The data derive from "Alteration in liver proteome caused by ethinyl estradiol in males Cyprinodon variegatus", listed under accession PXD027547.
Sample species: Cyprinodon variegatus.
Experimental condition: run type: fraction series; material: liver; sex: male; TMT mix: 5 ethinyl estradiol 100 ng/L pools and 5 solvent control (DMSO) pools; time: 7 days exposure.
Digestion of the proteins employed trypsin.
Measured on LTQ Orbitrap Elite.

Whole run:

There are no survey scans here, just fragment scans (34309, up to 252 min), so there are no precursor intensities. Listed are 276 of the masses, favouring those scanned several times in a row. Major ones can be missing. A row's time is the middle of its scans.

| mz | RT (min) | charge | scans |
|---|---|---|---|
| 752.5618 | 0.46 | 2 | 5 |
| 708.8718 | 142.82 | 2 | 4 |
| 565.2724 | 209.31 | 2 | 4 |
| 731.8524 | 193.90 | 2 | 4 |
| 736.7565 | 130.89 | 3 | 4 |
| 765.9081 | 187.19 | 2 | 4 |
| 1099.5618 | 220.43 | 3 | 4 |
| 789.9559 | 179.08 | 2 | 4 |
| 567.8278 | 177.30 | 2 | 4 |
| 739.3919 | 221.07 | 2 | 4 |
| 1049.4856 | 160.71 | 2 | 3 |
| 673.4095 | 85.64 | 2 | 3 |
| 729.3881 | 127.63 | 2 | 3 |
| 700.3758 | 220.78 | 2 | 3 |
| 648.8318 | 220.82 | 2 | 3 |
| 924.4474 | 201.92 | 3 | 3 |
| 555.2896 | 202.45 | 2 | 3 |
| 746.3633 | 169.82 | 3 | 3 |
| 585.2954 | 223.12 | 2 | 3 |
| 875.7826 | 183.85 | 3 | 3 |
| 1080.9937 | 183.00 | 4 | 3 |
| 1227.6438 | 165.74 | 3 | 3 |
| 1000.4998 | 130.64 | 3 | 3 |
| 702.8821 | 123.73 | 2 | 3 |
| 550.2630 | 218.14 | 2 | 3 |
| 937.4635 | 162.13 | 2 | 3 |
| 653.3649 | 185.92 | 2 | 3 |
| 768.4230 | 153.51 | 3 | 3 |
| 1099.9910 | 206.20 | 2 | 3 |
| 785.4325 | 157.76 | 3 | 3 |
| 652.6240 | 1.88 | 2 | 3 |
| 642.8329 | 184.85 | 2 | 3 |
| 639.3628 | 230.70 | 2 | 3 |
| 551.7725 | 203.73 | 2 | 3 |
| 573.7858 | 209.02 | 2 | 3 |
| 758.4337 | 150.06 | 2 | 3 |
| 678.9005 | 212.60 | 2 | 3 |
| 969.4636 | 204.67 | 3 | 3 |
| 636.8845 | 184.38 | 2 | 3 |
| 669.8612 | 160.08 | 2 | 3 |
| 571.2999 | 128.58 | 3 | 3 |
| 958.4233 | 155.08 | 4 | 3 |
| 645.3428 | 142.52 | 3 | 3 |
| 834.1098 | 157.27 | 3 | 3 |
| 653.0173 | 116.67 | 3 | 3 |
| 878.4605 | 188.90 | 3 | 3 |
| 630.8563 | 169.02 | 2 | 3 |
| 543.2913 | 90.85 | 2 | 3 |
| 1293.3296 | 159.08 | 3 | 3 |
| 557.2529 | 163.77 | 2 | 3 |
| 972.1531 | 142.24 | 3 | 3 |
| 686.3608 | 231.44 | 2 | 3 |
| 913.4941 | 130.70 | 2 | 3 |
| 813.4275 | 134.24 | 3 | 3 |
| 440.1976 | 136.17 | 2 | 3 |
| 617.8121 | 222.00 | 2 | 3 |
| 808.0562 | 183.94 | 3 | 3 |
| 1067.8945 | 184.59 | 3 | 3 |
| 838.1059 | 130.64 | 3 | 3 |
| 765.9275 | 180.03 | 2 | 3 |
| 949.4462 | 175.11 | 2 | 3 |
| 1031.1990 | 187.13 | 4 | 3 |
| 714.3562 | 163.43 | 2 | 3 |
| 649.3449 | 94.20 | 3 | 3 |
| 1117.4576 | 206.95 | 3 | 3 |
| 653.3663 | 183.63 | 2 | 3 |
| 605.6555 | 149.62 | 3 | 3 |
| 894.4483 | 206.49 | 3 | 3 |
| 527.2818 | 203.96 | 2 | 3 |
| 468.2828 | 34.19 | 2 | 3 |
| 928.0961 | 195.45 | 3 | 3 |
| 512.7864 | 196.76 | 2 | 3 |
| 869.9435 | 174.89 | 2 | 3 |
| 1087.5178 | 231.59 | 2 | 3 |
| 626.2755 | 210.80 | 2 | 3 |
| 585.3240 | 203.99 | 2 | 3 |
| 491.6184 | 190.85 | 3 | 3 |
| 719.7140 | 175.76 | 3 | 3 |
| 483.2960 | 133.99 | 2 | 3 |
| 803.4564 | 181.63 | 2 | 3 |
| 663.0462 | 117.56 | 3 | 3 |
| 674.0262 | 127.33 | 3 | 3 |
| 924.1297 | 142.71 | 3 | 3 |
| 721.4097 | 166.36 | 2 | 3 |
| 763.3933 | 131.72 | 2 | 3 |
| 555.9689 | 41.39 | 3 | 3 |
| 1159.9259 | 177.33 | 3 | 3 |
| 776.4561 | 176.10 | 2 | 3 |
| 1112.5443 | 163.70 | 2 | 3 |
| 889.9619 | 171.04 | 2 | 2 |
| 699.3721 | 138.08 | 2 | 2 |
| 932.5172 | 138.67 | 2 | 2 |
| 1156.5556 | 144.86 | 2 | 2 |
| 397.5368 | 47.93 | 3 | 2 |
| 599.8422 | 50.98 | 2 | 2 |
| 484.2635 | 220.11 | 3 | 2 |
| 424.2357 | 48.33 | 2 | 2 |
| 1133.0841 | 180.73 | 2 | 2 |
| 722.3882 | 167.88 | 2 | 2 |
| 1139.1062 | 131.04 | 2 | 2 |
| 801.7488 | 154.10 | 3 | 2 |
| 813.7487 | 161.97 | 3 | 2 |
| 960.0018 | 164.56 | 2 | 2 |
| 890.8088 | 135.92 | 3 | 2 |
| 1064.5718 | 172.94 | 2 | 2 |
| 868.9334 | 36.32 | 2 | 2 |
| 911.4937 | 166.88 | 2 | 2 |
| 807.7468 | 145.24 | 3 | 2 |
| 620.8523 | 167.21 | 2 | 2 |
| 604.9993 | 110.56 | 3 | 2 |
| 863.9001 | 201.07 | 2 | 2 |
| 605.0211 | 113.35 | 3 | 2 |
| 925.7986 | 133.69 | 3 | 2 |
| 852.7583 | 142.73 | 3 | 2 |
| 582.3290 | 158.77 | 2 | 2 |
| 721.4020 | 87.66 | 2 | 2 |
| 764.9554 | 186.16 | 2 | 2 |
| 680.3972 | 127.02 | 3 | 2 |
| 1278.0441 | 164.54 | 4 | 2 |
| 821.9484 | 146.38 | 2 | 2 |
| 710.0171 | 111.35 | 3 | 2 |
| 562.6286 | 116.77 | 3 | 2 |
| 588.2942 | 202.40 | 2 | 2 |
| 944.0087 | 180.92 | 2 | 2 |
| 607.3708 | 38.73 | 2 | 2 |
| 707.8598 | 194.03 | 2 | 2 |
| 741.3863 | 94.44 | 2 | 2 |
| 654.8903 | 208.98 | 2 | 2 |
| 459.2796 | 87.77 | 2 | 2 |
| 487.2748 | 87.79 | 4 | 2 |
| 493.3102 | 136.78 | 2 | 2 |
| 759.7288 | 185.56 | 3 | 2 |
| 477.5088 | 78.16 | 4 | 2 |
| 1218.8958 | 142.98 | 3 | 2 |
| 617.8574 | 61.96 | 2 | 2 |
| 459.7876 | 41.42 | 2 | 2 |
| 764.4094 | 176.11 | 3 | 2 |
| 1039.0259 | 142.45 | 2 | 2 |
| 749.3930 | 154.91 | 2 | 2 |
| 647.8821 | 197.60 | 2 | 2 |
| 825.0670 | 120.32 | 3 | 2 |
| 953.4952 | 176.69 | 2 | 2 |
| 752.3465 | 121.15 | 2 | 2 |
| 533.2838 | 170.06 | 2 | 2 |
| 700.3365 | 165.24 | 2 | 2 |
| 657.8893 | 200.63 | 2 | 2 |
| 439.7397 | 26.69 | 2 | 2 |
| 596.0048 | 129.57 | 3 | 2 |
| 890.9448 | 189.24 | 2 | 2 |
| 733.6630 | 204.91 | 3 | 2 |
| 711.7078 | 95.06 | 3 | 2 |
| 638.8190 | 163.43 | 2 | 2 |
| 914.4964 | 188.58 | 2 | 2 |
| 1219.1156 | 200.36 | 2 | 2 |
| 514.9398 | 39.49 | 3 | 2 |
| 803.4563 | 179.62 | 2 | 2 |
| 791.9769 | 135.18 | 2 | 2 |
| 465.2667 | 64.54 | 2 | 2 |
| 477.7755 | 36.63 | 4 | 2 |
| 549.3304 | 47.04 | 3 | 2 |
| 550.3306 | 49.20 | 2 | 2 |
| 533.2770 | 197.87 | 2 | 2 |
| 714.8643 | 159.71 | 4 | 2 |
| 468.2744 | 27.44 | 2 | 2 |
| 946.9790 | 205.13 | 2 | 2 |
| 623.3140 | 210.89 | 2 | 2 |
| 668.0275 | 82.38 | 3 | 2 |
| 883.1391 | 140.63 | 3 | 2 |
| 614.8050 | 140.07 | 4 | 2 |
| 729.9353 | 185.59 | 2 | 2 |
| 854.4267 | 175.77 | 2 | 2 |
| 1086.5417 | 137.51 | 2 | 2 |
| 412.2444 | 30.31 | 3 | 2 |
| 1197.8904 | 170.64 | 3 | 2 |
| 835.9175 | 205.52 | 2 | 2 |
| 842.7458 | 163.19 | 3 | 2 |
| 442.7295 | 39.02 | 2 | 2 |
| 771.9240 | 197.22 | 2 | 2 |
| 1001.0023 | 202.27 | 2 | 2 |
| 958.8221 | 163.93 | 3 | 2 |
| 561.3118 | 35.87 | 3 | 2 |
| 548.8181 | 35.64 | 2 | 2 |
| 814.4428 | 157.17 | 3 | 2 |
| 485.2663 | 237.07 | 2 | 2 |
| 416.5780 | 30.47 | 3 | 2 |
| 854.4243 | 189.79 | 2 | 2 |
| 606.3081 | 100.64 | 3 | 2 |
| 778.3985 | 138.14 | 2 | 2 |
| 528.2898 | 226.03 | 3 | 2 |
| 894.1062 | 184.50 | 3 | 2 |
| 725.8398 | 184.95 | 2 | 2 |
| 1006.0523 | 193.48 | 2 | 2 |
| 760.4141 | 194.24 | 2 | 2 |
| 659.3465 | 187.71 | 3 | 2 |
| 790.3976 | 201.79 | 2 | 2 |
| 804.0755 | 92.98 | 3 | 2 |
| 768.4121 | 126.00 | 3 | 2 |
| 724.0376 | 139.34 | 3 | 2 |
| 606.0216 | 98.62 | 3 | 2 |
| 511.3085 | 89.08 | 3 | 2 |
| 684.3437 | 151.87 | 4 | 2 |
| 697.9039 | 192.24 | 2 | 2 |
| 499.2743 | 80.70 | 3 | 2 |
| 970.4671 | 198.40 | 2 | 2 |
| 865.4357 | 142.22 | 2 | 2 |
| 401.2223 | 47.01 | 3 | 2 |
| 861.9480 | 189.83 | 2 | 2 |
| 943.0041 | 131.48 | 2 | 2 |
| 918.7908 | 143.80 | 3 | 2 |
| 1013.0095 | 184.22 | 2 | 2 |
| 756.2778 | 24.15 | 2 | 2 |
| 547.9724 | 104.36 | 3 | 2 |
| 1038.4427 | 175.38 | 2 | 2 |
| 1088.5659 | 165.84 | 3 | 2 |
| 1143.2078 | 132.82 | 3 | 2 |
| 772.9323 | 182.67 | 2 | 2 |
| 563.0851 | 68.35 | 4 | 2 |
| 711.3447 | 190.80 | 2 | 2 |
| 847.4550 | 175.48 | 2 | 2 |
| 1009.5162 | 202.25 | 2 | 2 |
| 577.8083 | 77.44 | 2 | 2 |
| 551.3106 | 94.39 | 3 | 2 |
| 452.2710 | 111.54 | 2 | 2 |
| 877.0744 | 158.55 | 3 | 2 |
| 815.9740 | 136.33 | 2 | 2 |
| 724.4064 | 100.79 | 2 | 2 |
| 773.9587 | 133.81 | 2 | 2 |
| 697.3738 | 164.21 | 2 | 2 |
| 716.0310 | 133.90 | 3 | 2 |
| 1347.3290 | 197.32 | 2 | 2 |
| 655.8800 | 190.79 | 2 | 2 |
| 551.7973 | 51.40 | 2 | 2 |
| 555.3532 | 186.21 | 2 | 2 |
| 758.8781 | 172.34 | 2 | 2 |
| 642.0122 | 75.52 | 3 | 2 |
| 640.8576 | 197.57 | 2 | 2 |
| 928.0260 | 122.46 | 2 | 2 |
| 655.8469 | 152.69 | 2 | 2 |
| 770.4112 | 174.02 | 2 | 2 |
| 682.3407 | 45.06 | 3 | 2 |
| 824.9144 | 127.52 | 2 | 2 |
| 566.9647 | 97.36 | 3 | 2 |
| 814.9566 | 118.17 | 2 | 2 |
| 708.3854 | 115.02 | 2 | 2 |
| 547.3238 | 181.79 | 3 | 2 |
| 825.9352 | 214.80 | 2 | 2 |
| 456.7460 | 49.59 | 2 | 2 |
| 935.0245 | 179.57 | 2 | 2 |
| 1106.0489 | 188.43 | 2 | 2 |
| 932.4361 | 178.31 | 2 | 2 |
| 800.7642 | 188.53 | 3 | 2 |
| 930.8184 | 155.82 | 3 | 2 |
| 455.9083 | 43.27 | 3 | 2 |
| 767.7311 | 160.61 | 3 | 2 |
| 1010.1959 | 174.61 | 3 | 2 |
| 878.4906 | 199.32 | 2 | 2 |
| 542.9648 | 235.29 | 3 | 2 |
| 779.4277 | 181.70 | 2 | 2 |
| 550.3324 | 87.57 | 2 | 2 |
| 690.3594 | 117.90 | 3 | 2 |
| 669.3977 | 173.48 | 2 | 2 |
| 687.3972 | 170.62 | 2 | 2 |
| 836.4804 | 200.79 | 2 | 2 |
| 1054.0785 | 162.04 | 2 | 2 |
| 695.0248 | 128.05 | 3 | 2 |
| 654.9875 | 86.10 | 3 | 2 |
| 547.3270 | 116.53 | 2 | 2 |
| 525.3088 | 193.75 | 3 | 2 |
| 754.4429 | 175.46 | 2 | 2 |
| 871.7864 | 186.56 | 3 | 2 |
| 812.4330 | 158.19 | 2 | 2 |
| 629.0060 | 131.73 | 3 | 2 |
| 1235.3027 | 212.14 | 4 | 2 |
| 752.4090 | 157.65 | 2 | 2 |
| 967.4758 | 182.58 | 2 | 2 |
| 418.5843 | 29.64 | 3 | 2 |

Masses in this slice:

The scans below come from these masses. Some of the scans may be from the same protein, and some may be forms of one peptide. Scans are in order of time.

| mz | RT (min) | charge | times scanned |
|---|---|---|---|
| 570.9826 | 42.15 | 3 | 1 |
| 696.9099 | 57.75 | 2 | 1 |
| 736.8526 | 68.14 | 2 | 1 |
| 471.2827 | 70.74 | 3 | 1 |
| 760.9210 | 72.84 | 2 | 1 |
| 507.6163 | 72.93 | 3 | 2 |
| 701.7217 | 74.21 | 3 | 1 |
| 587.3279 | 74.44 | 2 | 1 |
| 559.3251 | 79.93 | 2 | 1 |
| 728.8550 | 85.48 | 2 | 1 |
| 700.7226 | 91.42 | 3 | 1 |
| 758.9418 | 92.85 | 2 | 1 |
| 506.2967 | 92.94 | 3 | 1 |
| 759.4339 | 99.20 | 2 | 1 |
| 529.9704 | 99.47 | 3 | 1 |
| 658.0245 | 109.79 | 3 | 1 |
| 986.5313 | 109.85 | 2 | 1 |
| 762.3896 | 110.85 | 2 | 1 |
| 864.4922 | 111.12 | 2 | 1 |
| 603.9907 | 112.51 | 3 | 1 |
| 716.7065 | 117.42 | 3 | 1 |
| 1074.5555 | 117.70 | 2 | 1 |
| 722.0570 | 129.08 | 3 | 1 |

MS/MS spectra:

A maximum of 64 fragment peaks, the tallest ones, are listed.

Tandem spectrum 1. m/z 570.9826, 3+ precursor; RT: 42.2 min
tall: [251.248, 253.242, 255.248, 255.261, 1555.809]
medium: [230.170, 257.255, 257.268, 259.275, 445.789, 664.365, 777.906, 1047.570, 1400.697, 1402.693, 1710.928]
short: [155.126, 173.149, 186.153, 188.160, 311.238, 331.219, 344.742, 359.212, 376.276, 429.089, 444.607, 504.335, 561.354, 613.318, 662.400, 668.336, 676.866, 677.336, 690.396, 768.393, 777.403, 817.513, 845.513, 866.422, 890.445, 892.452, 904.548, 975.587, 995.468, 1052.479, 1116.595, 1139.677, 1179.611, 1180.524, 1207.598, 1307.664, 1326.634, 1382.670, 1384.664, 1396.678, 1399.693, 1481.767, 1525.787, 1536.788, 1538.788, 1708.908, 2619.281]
Leading candidate: (tmt)-EK(tmt)ESDC(cam)QK(tmt)
Est. probability: 90%
Alternatives: none
Marked peaks: 230.170 [tag ion] | 331.219 [a1] | 359.212 [b1] | 376.276 [y1] | 504.335 [y2] | 664.365 [y3] | 668.336 [b7++] | 676.866 [y7++] | 817.513 [a3] | 845.513 [b3] | 866.422 [y5] | 995.468 [y6] | 1047.570 [b5] | 1179.611 [a6] | 1207.598 [b6] | 1710.928 [p]

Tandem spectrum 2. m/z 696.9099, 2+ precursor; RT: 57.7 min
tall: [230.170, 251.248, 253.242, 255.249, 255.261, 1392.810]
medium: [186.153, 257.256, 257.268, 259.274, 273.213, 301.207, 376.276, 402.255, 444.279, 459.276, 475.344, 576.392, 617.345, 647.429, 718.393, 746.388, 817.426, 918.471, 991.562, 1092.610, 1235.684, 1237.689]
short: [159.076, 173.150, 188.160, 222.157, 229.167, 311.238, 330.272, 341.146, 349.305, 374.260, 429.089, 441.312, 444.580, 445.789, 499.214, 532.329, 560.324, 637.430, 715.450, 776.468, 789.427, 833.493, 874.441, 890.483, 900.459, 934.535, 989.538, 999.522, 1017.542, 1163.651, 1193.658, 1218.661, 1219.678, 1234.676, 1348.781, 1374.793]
Leading candidate: (tmt)-ATGTGEATVK(tmt)
Est. probability: 99%
Alternatives: none
Marked peaks: 230.170 [tag ion] | 273.213 [a1] | 301.207 [b1] | 374.260 [a2] | 376.276 [y1] | 402.255 [b2] | 459.276 [b3] | 475.344 [y2] | 532.329 [a4] | 560.324 [b4] | 576.392 [y3] | 617.345 [b5] | 647.429 [y4] | 718.393 [a6] | 746.388 [b6] | 776.468 [y5] | 789.427 [a7] | 817.426 [b7] | 833.493 [y6] | 890.483 [a8] | 900.459 [b8-H2O] | 918.471 [b8] | 934.535 [y7] | 991.562 [y8] | 999.522 [b9-H2O] | 1017.542 [b9] | 1092.610 [y9] | 1392.810 [p]

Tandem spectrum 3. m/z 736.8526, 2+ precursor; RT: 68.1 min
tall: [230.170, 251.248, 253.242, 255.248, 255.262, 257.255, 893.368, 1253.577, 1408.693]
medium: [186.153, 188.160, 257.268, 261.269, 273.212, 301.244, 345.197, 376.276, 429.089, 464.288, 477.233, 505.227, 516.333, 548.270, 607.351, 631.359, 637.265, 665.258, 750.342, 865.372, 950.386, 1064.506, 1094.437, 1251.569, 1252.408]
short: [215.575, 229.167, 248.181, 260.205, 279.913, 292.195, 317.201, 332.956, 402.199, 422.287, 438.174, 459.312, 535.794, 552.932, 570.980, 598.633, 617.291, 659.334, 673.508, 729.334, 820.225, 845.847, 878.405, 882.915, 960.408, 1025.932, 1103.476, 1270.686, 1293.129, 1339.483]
Leading candidate: (tmt)-DC(cam)C(cam)LDGM(ox)K(tmt)
Est. probability: 90%
Alternatives: none
Marked peaks: 230.170 [tag ion] | 317.201 [a1] | 345.197 [b1] | 376.276 [y1] | 459.312 [y2-CH4SO] | 477.233 [a2] | 505.227 [b2] | 516.333 [y3-CH4SO] | 631.359 [y4-CH4SO] | 637.265 [a3] | 665.258 [b3] | 865.372 [a5] | 893.368 [b5] | 950.386 [b6] | 1064.506 [y7-CH4SO]

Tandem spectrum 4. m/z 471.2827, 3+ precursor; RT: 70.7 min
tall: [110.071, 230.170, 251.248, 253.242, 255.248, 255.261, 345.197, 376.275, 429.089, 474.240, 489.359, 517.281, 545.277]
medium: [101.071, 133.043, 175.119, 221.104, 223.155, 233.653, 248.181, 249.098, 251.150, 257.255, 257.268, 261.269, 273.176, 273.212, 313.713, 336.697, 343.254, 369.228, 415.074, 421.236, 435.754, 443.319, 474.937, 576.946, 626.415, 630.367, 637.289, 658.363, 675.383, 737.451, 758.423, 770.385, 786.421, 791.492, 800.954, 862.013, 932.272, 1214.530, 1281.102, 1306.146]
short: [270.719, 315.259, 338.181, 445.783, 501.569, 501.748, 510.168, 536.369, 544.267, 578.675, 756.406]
Leading candidate: (tmt)-N(deam)EAIQHIK(tmt)
Est. probability: 99%
Alternatives: none
Marked peaks: 101.071 [Imm-Q] | 110.071 [Imm-H] | 223.155 [internal-HI-CO] | 230.170 [tag ion] | 251.150 [internal-HI] | 313.713 [y3++] | 345.197 [b1] | 369.228 [y4-NH3++] | 376.275 [y1] | 474.240 [b2] | 489.359 [y2] | 517.281 [a3] | 545.277 [b3] | 626.415 [y3] | 630.367 [a4] | 658.363 [b4] | 737.451 [y4-NH3] | 758.423 [a5] | 786.421 [b5]

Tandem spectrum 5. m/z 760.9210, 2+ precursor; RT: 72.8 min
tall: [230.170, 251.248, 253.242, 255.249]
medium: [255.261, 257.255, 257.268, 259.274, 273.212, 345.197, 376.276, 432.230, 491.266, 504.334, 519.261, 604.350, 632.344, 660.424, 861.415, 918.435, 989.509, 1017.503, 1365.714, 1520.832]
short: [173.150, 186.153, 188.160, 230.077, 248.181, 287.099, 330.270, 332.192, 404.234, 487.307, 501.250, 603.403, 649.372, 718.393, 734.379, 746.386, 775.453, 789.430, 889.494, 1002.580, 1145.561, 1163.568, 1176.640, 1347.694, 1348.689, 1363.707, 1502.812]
Leading candidate: (tmt)-DSSLNDGVQK(tmt)
Est. probability: 99%
Alternatives: none
Marked peaks: 230.170 [tag ion] | 287.099 [internal-NDG] | 345.197 [b1] | 376.276 [y1] | 404.234 [a2] | 432.230 [b2] | 487.307 [y2-NH3] | 491.266 [a3] | 501.250 [b3-H2O] | 504.334 [y2] | 519.261 [b3] | 603.403 [y3] | 604.350 [a4] | 632.344 [b4] | 660.424 [y4] | 718.393 [a5] | 746.386 [b5] | 775.453 [y5] | 861.415 [b6] | 889.494 [y6] | 918.435 [b7] | 989.509 [a8] | 1002.580 [y7] | 1017.503 [b8] | 1145.561 [b9] | 1176.640 [y9] | 1520.832 [p]

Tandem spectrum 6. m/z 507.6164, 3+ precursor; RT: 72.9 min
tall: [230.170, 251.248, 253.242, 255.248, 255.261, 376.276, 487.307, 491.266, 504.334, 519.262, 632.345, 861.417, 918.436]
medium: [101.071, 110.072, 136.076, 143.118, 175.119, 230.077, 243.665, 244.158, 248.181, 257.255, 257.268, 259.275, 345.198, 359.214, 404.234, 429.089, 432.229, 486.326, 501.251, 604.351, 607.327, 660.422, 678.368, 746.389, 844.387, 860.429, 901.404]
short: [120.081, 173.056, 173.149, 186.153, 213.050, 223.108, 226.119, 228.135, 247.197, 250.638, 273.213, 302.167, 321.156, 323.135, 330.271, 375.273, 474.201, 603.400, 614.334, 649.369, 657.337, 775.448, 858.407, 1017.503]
Same neutral mass as scan 5, in a different charge state and at about the same time. Shared peaks include scan 5's b6, b7, b8, y1, y2, y3, y4 and y5.
Leading candidate: (tmt)-DSSLNDGVQK(tmt)
Est. probability: 99%
Alternatives: none
Marked peaks: 101.071 [Imm-Q] | 173.056 [internal-DG] | 228.135 [internal-LN] | 230.077 [internal-ND] | 230.170 [tag ion] | 244.158 [y2-NH3++] | 345.198 [b1] | 376.276 [y1] | 404.234 [a2] | 432.229 [b2] | 486.326 [y2-H2O] | 487.307 [y2-NH3] | 491.266 [a3] | 501.251 [b3-H2O] | 504.334 [y2] | 519.262 [b3] | 603.400 [y3] | 604.351 [a4] | 614.334 [b4-H2O] | 632.345 [b4] | 660.422 [y4] | 746.389 [b5] | 775.448 [y5] | 844.387 [b6-NH3] | 861.417 [b6] | 901.404 [b7-NH3] | 918.436 [b7] | 1017.503 [b8]

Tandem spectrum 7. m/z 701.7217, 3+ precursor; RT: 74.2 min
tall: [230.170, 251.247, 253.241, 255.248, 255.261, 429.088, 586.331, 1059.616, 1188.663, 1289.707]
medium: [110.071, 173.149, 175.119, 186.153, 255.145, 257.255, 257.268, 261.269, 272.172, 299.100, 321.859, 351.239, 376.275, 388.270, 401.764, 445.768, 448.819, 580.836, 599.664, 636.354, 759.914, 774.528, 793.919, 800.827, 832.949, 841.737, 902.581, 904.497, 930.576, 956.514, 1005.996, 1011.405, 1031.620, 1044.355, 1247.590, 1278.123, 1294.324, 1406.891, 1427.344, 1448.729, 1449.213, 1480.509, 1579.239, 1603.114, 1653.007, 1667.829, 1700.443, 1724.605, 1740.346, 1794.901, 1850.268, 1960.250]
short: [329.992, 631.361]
Leading candidate: (tmt)-K(tmt)GGTQEETLN(deam)SNIPR
Est. probability: 90%
Alternatives: none
Marked peaks: 175.119 [y1] | 230.170 [tag ion] | 255.145 [y2-NH3] | 272.172 [y2] | 351.239 [b3++] | 401.764 [b4++] | 586.331 [y5] | 636.354 [b8-H2O++] | 793.919 [b11-H2O++] | 902.581 [a5] | 930.576 [b5] | 956.514 [b14-NH3++] | 1031.620 [a6] | 1059.616 [b6] | 1188.663 [b7] | 1289.707 [b8]

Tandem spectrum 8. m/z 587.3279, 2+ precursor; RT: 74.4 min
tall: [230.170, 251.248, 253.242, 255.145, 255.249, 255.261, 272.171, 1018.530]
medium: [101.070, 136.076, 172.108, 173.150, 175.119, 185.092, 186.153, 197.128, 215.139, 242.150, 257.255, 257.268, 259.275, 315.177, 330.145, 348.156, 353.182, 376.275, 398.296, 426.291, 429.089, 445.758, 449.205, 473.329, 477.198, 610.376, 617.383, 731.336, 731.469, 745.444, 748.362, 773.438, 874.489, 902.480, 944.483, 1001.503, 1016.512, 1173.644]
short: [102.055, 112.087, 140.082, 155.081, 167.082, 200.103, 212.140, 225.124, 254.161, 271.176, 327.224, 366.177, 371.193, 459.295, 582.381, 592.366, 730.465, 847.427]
Leading candidate: (tmt)-PVPSYEPR
Est. probability: 99%
Alternatives: none
Marked peaks: 102.055 [Imm-E] | 112.087 [Imm-R-NH3] | 136.076 [Imm-Y] | 175.119 [y1] | 230.170 [tag ion] | 254.161 [y2-H2O] | 255.145 [y2-NH3] | 272.171 [y2] | 327.224 [b1] | 330.145 [internal-PSY-H2O] | 348.156 [internal-PSY] | 398.296 [a2] | 426.291 [b2] | 477.198 [internal-PSYE] | 582.381 [a4] | 592.366 [b4-H2O] | 610.376 [b4] | 731.336 [y6-NH3] | 745.444 [a5] | 748.362 [y6] | 773.438 [b5] | 847.427 [y7] | 874.489 [a6] | 902.480 [b6] | 1173.644 [p]

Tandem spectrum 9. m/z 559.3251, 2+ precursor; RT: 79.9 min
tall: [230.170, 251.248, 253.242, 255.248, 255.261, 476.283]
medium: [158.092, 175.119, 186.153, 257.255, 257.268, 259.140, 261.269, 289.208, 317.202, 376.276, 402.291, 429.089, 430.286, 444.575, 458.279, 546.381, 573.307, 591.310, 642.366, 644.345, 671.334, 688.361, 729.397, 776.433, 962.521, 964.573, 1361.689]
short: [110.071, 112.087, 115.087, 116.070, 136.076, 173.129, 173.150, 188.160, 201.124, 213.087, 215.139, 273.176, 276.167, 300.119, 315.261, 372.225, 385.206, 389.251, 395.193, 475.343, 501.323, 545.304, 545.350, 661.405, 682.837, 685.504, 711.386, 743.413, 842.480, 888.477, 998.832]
Leading candidate: (tmt)-SLPN(deam)SLTR
Est. probability: 99%
Alternatives: none
Marked peaks: 112.087 [Imm-R-NH3] | 158.092 [y1-NH3] | 175.119 [y1] | 230.170 [tag ion] | 259.140 [y2-NH3] | 276.167 [y2] | 289.208 [a1] | 300.119 [internal-PN(deam)S] | 317.202 [b1] | 372.225 [y3-NH3] | 389.251 [y3] | 402.291 [a2] | 430.286 [b2] | 476.283 [y4] | 591.310 [y5] | 642.366 [b4] | 671.334 [y6-NH3] | 688.361 [y6] | 711.386 [b5-H2O] | 729.397 [b5] | 842.480 [b6]

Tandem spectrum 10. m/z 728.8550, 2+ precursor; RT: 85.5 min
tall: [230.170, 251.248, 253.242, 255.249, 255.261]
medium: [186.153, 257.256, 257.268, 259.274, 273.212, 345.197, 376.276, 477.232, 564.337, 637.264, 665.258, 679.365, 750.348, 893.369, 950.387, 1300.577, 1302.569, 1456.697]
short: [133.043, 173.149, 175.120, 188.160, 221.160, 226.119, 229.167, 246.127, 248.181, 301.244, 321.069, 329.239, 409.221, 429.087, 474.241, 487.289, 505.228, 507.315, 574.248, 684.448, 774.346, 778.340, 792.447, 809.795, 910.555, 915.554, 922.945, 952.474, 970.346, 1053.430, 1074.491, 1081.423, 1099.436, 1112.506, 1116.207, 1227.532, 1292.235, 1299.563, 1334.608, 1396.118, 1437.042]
Against scan 3, the neutral mass is about 16.00 Da lighter. Shared peaks include scan 3's b1, b2, b3, b5, b6 and y1.
Leading candidate: (tmt)-DC(cam)C(cam)LDGMK(tmt)
Est. probability: 99%
Alternatives: none
Marked peaks: 133.043 [Imm-C(cam)] | 230.170 [tag ion] | 345.197 [b1] | 376.276 [y1] | 477.232 [a2] | 505.228 [b2] | 507.315 [y2] | 564.337 [y3] | 637.264 [a3] | 665.258 [b3] | 679.365 [y4] | 750.348 [a4] | 778.340 [b4] | 792.447 [y5] | 893.369 [b5] | 950.387 [b6] | 952.474 [y6] | 1053.430 [a7] | 1081.423 [b7] | 1112.506 [y7] | 1456.697 [p]

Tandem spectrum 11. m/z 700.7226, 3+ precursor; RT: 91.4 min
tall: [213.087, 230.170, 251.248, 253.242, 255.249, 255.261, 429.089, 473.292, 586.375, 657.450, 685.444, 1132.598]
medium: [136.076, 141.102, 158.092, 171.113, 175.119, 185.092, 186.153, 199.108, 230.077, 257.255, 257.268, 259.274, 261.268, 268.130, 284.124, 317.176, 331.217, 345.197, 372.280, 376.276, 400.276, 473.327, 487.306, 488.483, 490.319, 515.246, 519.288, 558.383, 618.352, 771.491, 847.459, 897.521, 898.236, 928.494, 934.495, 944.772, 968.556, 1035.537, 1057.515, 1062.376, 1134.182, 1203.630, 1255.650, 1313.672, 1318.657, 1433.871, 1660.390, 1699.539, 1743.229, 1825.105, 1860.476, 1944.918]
Leading candidate: K(tmt)DLVPDAPTSTQVSVTGR
Est. probability: 70%
Alternatives: (tmt)-KDLVPDAPTSTQVSVTGR (25%)
Marked peaks, taking the likeliest candidate: 158.092 [y1-NH3] | 175.119 [y1] | 230.170 [tag ion] | 284.124 [internal-PDA] | 473.292 [b2] | 515.246 [internal-PTSTQ] | 519.288 [y5] | 558.383 [a3] | 586.375 [b3] | 618.352 [y6] | 657.450 [a4] | 685.444 [b4] | 847.459 [y8] | 897.521 [b6] | 934.495 [y9] | 968.556 [b7] | 1035.537 [y10] | 1132.598 [y11] | 1203.630 [y12] | 1318.657 [y13]

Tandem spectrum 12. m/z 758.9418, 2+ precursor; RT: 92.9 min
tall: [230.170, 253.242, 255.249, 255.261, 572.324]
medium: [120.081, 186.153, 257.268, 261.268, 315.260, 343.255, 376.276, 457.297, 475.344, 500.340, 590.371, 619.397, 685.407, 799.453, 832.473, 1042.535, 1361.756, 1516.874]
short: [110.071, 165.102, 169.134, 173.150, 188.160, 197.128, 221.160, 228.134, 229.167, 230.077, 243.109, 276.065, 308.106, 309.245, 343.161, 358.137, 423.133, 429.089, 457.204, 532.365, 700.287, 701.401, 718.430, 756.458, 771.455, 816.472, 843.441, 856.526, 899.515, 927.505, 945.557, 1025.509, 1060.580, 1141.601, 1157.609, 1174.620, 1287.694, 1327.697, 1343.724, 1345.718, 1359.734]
Leading candidate: (tmt)-INDINQDVK(tmt)
Est. probability: 99%
Alternatives: none
Marked peaks: 230.170 [tag ion] | 315.260 [a1] | 343.161 [internal-NDI] | 343.255 [b1] | 358.137 [internal-NQD] | 376.276 [y1] | 457.204 [internal-NDIN] | 457.297 [b2] | 475.344 [y2] | 572.324 [b3] | 590.371 [y3] | 685.407 [b4] | 701.401 [y4-NH3] | 718.430 [y4] | 771.455 [a5] | 799.453 [b5] | 832.473 [y5] | 899.515 [a6] | 927.505 [b6] | 945.557 [y6] | 1025.509 [b7-NH3] | 1042.535 [b7] | 1060.580 [y7] | 1141.601 [b8] | 1157.609 [y8-NH3] | 1174.620 [y8] | 1516.874 [p]

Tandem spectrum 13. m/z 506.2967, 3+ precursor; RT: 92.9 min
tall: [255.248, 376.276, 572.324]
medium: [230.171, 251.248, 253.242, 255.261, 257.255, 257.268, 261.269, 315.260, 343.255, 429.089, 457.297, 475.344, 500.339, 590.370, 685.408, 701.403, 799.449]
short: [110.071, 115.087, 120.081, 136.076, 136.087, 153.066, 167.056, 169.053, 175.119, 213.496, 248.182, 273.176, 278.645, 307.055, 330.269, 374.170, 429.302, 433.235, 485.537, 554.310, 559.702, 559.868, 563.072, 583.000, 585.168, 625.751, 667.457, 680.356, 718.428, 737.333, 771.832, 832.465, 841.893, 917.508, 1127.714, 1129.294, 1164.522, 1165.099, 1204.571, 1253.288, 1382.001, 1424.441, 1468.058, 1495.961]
The same neutral mass as scan 12, at another charge and at about the same time. The peaks in common include that scan's b3, b4, b5, y1, y2, y3, y4 and y5.
Leading candidate: (tmt)-INDINQDVK(tmt)
Est. probability: 99%
Alternatives: none
Marked peaks: 230.171 [tag ion] | 315.260 [a1] | 343.255 [b1] | 376.276 [y1] | 429.302 [a2] | 457.297 [b2] | 475.344 [y2] | 554.310 [b3-H2O] | 572.324 [b3] | 590.370 [y3] | 685.408 [b4] | 701.403 [y4-NH3] | 718.428 [y4] | 799.449 [b5] | 832.465 [y5]

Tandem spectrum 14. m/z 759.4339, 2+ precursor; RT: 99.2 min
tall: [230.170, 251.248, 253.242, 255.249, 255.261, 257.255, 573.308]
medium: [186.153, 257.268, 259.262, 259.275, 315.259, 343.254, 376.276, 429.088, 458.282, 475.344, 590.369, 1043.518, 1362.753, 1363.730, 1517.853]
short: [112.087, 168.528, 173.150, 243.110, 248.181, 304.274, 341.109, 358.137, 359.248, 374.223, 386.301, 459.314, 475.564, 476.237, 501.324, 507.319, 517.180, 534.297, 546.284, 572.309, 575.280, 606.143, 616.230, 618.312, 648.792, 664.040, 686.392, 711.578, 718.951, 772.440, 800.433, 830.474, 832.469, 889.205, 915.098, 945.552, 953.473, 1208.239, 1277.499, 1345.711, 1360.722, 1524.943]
Against scan 12, the neutral mass is about 0.98 Da heavier. Recurring here: scan 12's b1, y1, y2, y3, y5 and y6. Shifted by that mass: that scan's b2 to 458.282, b3 to 573.308, b4 to 686.392, b5 to 800.433, b7 to 1043.518.
Leading candidate: (tmt)-IN(deam)DINQDVK(tmt)
Est. probability: 99%
Alternatives: none
Marked peaks: 230.170 [tag ion] | 315.259 [a1] | 343.254 [b1] | 359.248 [y1-NH3] | 376.276 [y1] | 458.282 [b2] | 475.344 [y2] | 573.308 [b3] | 590.369 [y3] | 686.392 [b4] | 772.440 [a5] | 800.433 [b5] | 832.469 [y5] | 945.552 [y6] | 1043.518 [b7] | 1517.853 [p]

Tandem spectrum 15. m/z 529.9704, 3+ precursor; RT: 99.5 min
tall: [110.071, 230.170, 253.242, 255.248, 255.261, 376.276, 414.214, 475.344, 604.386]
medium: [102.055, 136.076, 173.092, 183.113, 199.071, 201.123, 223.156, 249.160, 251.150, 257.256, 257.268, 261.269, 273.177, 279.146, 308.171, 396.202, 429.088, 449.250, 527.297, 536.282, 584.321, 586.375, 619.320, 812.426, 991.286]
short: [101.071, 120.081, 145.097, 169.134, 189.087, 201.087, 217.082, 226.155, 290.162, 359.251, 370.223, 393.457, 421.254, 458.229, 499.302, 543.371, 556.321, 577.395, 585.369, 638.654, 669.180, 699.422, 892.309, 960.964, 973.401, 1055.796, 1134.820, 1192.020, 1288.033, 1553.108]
Leading candidate: YIHIGIDTAEVK(tmt)
Est. probability: 99%
Alternatives: none
Marked peaks: 102.055 [Imm-E] | 110.071 [Imm-H] | 136.076 [Imm-Y] | 145.097 [internal-TA-CO] | 173.092 [internal-TA] | 189.087 [internal-DT-CO] | 199.071 [internal-DT-H2O] | 201.087 [internal-AE] | 217.082 [internal-DT] | 223.156 [internal-IH-CO] | 230.170 [tag ion] | 249.160 [a2] | 251.150 [internal-IH] | 308.171 [internal-HIG] | 359.251 [y1-NH3] | 376.276 [y1] | 396.202 [b3-H2O] | 414.214 [b3] | 421.254 [internal-IHIG] | 475.344 [y2] | 499.302 [a4] | 527.297 [b4] | 556.321 [a5] | 584.321 [b5] | 586.375 [y3-H2O] | 604.386 [y3] | 812.426 [b7]

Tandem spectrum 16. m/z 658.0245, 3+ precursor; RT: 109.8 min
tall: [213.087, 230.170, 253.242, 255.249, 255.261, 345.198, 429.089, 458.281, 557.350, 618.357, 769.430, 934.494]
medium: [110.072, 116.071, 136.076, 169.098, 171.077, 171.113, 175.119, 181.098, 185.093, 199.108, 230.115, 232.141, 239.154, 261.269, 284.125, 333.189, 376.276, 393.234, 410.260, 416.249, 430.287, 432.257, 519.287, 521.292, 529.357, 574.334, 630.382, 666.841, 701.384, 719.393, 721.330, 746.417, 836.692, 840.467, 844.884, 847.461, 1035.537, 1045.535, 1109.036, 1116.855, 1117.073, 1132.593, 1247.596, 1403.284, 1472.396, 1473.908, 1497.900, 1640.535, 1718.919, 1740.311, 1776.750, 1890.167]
Leading candidate: (tmt)-DLVPDAPTSTQVSVTGR
Est. probability: 99%
Alternatives: none
Marked peaks: 169.098 [internal-AP] | 171.113 [internal-PT-CO] | 175.119 [y1] | 181.098 [internal-PT-H2O] | 185.093 [internal-PD-CO] | 199.108 [internal-PT] | 213.087 [internal-PD] | 230.115 [internal-TQ] | 230.170 [tag ion] | 232.141 [y2] | 284.125 [internal-PDA] | 333.189 [y3] | 345.198 [b1] | 430.287 [a2] | 432.257 [y4] | 458.281 [b2] | 519.287 [y5] | 529.357 [a3] | 557.350 [b3] | 618.357 [y6] | 746.417 [y7] | 769.430 [b5] | 840.467 [b6] | 847.461 [y8] | 934.494 [y9] | 1035.537 [y10] | 1132.593 [y11]

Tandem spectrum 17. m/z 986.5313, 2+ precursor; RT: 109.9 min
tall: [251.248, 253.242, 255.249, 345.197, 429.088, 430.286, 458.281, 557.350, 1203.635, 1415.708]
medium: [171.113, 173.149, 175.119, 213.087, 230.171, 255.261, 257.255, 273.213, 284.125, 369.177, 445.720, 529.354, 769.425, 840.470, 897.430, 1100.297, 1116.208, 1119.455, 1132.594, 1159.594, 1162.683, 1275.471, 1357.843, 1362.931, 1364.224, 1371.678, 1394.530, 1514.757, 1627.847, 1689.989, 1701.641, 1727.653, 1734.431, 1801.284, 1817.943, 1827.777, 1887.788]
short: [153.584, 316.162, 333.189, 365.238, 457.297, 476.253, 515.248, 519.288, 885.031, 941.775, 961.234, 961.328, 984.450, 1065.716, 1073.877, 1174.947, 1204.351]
Same neutral mass as scan 16, in a different charge state and at about the same time. The peaks in common include scan 16's b2, b3, b5, b6, y1, y3, y5 and y11.
Leading candidate: (tmt)-DLVPDAPTSTQVSVTGR
Est. probability: 99%
Alternatives: none
Marked peaks: 175.119 [y1] | 213.087 [internal-PD] | 230.171 [tag ion] | 284.125 [internal-PDA] | 316.162 [y3-NH3] | 333.189 [y3] | 345.197 [b1] | 430.286 [a2] | 458.281 [b2] | 515.248 [internal-PTSTQ] | 519.288 [y5] | 529.354 [a3] | 557.350 [b3] | 769.425 [b5] | 840.470 [b6] | 1132.594 [y11] | 1203.635 [y12] | 1415.708 [y14] | 1627.847 [y16]

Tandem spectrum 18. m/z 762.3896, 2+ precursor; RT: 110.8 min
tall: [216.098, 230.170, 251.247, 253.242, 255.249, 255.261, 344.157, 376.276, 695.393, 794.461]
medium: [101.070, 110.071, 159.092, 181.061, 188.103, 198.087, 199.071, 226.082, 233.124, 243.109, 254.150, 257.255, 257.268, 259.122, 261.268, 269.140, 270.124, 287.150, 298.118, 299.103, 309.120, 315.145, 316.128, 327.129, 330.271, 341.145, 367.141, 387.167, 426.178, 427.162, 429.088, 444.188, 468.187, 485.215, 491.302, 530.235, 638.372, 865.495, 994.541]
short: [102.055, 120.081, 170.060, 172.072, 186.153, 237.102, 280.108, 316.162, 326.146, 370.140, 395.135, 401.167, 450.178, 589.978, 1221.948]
Leading candidate: TNQWEAVGFDK(tmt)
Est. probability: 99%
Alternatives: none
Marked peaks: 101.070 [Imm-Q] | 102.055 [Imm-E] | 120.081 [Imm-F] | 159.092 [Imm-W] | 188.103 [a2] | 198.087 [b2-H2O] | 199.071 [b2-NH3] | 216.098 [b2] | 230.170 [tag ion] | 316.162 [a3] | 326.146 [b3-H2O] | 327.129 [b3-NH3] | 344.157 [b3] | 376.276 [y1] | 387.167 [internal-WEA] | 426.178 [internal-QWE-H2O] | 444.188 [internal-QWE] | 491.302 [y2] | 530.235 [b4] | 638.372 [y3] | 695.393 [y4] | 794.461 [y5] | 865.495 [y6] | 994.541 [y7]

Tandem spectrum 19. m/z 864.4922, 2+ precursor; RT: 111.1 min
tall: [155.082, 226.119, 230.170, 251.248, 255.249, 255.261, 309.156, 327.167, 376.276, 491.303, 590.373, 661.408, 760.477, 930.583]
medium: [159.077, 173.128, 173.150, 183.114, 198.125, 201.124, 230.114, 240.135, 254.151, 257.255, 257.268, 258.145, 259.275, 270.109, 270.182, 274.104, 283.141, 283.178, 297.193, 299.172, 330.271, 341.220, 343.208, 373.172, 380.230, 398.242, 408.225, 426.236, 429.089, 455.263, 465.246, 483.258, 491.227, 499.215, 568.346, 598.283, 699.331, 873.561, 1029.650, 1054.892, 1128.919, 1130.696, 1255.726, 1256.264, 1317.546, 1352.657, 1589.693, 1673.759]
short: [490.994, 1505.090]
Leading candidate: VTGDPGATVGLVAVDK(tmt)
Est. probability: 99%
Alternatives: none
Marked peaks: 155.082 [internal-PG] | 159.077 [internal-TG] | 173.128 [a2] | 183.114 [b2-H2O] | 201.124 [b2] | 226.119 [internal-PGA] | 230.114 [internal-GAT] | 230.170 [tag ion] | 240.135 [b3-H2O] | 258.145 [b3] | 270.109 [internal-GDP] | 270.182 [internal-VGL] | 274.104 [internal-TGD] | 327.167 [internal-PGAT] | 341.220 [internal-GLVA] | 373.172 [b4] | 376.276 [y1] | 426.236 [internal-PGATV] | 483.258 [internal-PGATVG] | 491.303 [y2] | 590.373 [y3] | 598.283 [b7] | 661.408 [y4] | 699.331 [b8] | 760.477 [y5] | 873.561 [y6] | 930.583 [y7] | 1029.650 [y8] | 1130.696 [y9]

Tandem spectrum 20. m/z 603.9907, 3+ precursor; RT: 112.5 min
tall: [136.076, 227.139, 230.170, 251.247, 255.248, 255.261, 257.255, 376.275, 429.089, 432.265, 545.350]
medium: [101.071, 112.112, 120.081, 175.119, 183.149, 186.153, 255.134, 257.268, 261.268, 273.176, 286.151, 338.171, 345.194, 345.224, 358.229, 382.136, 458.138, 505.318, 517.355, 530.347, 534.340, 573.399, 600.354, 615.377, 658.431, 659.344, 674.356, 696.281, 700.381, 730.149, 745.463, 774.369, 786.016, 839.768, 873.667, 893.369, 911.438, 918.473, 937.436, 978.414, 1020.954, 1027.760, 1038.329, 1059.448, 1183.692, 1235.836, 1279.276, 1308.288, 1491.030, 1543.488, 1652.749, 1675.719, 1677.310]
Leading candidate: (tmt)-TTLLSQYN(deam)NELQR
Est. probability: 90%
Alternatives: none
Marked peaks: 101.071 [Imm-Q] | 136.076 [Imm-Y] | 175.119 [y1] | 230.170 [tag ion] | 286.151 [y2-NH3] | 432.265 [b2] | 517.355 [a3] | 545.350 [b3] | 658.431 [b4] | 659.344 [y5] | 745.463 [b5] | 774.369 [y6] | 937.436 [y7]

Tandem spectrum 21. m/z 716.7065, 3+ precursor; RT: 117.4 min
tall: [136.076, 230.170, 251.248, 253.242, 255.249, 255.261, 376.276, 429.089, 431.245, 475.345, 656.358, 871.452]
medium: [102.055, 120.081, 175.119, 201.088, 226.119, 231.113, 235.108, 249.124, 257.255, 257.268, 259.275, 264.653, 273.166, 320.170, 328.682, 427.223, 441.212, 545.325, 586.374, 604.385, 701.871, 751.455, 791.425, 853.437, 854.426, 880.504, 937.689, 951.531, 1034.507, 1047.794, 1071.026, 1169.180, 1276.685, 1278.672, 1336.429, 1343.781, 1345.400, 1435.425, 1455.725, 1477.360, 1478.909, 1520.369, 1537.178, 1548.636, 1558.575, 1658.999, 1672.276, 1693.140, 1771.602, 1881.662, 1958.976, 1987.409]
Leading candidate: (tmt)-SNPQQSYYAEFEVK(tmt)
Est. probability: 99%
Alternatives: none
Marked peaks: 102.055 [Imm-E] | 120.081 [Imm-F] | 136.076 [Imm-Y] | 230.170 [tag ion] | 376.276 [y1] | 431.245 [b2] | 441.212 [internal-PQQS] | 475.345 [y2] | 586.374 [y3-H2O] | 604.385 [y3] | 656.358 [b4] | 751.455 [y4] | 853.437 [b6-H2O] | 854.426 [b6-NH3] | 871.452 [b6] | 880.504 [y5] | 951.531 [y6] | 1034.507 [b7]

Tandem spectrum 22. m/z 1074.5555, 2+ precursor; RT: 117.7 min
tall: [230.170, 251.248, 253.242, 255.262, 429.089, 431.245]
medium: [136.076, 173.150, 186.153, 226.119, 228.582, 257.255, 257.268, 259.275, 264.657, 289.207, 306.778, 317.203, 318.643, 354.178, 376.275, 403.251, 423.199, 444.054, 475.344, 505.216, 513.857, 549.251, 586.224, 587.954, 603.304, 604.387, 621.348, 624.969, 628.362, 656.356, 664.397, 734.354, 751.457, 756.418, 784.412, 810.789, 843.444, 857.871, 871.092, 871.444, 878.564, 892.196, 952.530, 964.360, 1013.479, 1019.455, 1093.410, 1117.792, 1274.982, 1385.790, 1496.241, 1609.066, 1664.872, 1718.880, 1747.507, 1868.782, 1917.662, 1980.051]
Same neutral mass as scan 21, at another charge and at about the same time. Shared peaks include that scan's b2, b4, b6, y1, y2, y3 and y4.
Leading candidate: (tmt)-SNPQQSYYAEFEVK(tmt)
Est. probability: 99%
Alternatives: none
Marked peaks: 136.076 [Imm-Y] | 230.170 [tag ion] | 289.207 [a1] | 317.203 [b1] | 354.178 [internal-PQQ] | 376.275 [y1] | 403.251 [a2] | 431.245 [b2] | 475.344 [y2] | 604.387 [y3] | 628.362 [a4] | 656.356 [b4] | 751.457 [y4] | 756.418 [a5] | 784.412 [b5] | 871.444 [b6]

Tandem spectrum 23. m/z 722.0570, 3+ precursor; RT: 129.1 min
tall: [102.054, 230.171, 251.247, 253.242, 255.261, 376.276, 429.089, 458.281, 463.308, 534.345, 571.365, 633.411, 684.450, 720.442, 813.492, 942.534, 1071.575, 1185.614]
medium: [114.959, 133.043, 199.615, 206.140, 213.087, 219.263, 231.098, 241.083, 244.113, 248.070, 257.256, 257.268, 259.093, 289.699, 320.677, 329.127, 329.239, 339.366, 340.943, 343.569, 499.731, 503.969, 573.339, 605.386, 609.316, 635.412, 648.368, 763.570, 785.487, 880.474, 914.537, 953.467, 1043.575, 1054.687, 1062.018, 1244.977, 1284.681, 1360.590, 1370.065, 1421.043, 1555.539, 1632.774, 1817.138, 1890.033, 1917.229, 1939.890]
Leading candidate: (tmt)-VELIEEENVC(cam)SVASK(tmt)
Est. probability: 99%
Alternatives: none
Marked peaks: 102.054 [Imm-E] | 133.043 [Imm-C(cam)] | 230.171 [tag ion] | 231.098 [internal-EE-CO] | 241.083 [internal-EE-H2O] | 248.070 [internal-C(cam)S] | 259.093 [internal-EE] | 329.239 [b1] | 376.276 [y1] | 458.281 [b2] | 463.308 [y2] | 534.345 [y3] | 571.365 [b3] | 633.411 [y4] | 684.450 [b4] | 720.442 [y5] | 813.492 [b5] | 880.474 [y6] | 914.537 [a6] | 942.534 [b6] | 1043.575 [a7] | 1071.575 [b7] | 1185.614 [b8] | 1284.681 [b9]

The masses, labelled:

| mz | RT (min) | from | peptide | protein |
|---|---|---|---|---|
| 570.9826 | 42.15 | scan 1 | (tmt)-EK(tmt)ESDC(cam)QK(tmt) | Complement C3-like (A0A3Q2EAS2) |
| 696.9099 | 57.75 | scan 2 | (tmt)-ATGTGEATVK(tmt) | Complement C3-like (A0A3Q2EAS2) |
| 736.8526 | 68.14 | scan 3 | (tmt)-DC(cam)C(cam)LDGM(ox)K(tmt) | Complement C3-like (A0A3Q2EAS2) |
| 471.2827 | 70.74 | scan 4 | (tmt)-N(deam)EAIQHIK(tmt) | Complement C3-like (A0A3Q2EAS2) |
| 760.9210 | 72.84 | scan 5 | (tmt)-DSSLNDGVQK(tmt) | Complement C3-like (A0A3Q2EAS2) |
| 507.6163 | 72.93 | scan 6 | (tmt)-DSSLNDGVQK(tmt) | Complement C3-like (A0A3Q2EAS2) |
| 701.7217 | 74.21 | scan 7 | (tmt)-K(tmt)GGTQEETLN(deam)SNIPR | Complement C3-like (A0A3Q2EAS2) |
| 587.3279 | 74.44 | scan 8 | (tmt)-PVPSYEPR | Complement C3-like (A0A3Q2EAS2) |
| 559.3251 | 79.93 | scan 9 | (tmt)-SLPN(deam)SLTR | Complement C3-like (A0A3Q2EAS2) |
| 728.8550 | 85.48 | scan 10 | (tmt)-DC(cam)C(cam)LDGMK(tmt) | Complement C3-like (A0A3Q2EAS2) |
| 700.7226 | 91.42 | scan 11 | K(tmt)DLVPDAPTSTQVSVTGR (site uncertain) | Complement C3-like (A0A3Q2EAS2) |
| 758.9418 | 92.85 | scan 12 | (tmt)-INDINQDVK(tmt) | Complement C3-like (A0A3Q2EAS2) |
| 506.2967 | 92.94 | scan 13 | (tmt)-INDINQDVK(tmt) | Complement C3-like (A0A3Q2EAS2) |
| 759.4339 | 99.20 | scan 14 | (tmt)-IN(deam)DINQDVK(tmt) | Complement C3-like (A0A3Q2EAS2) |
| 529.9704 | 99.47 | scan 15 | YIHIGIDTAEVK(tmt) | Complement C3-like (A0A3Q2EAS2) |
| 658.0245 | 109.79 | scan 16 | (tmt)-DLVPDAPTSTQVSVTGR | Complement C3-like (A0A3Q2EAS2) |
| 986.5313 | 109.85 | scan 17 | (tmt)-DLVPDAPTSTQVSVTGR | Complement C3-like (A0A3Q2EAS2) |
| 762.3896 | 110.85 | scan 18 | TNQWEAVGFDK(tmt) | Complement C3-like (A0A3Q2EAS2) |
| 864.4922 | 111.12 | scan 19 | VTGDPGATVGLVAVDK(tmt) | Complement C3-like (A0A3Q2EAS2) |
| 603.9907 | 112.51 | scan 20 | (tmt)-TTLLSQYN(deam)NELQR | Complement C3-like (A0A3Q2EAS2) |
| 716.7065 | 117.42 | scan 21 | (tmt)-SNPQQSYYAEFEVK(tmt) | Complement C3-like (A0A3Q2EAS2) |
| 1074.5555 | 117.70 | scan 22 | (tmt)-SNPQQSYYAEFEVK(tmt) | Complement C3-like (A0A3Q2EAS2) |
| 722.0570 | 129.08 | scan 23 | (tmt)-VELIEEENVC(cam)SVASK(tmt) | Complement C3-like (A0A3Q2EAS2) |

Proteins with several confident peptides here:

- Scans 1, 2, 3, 4, 5, 6, 7, 8, 9, 10, 11, 12, 13, 14, 15, 16, 17, 18, 19, 20, 21, 22 and 23: 17 peptides of Complement C3-like (A0A3Q2EAS2). These scans cover residues 220-233, 290-297, 457-468, 563-570, 577-592, 671-691, 856-870, 910-919, 943-975, 1022-1032, 1034-1041, 1311-1319, 1322-1331 and 1342-1349 of its 1653 residues.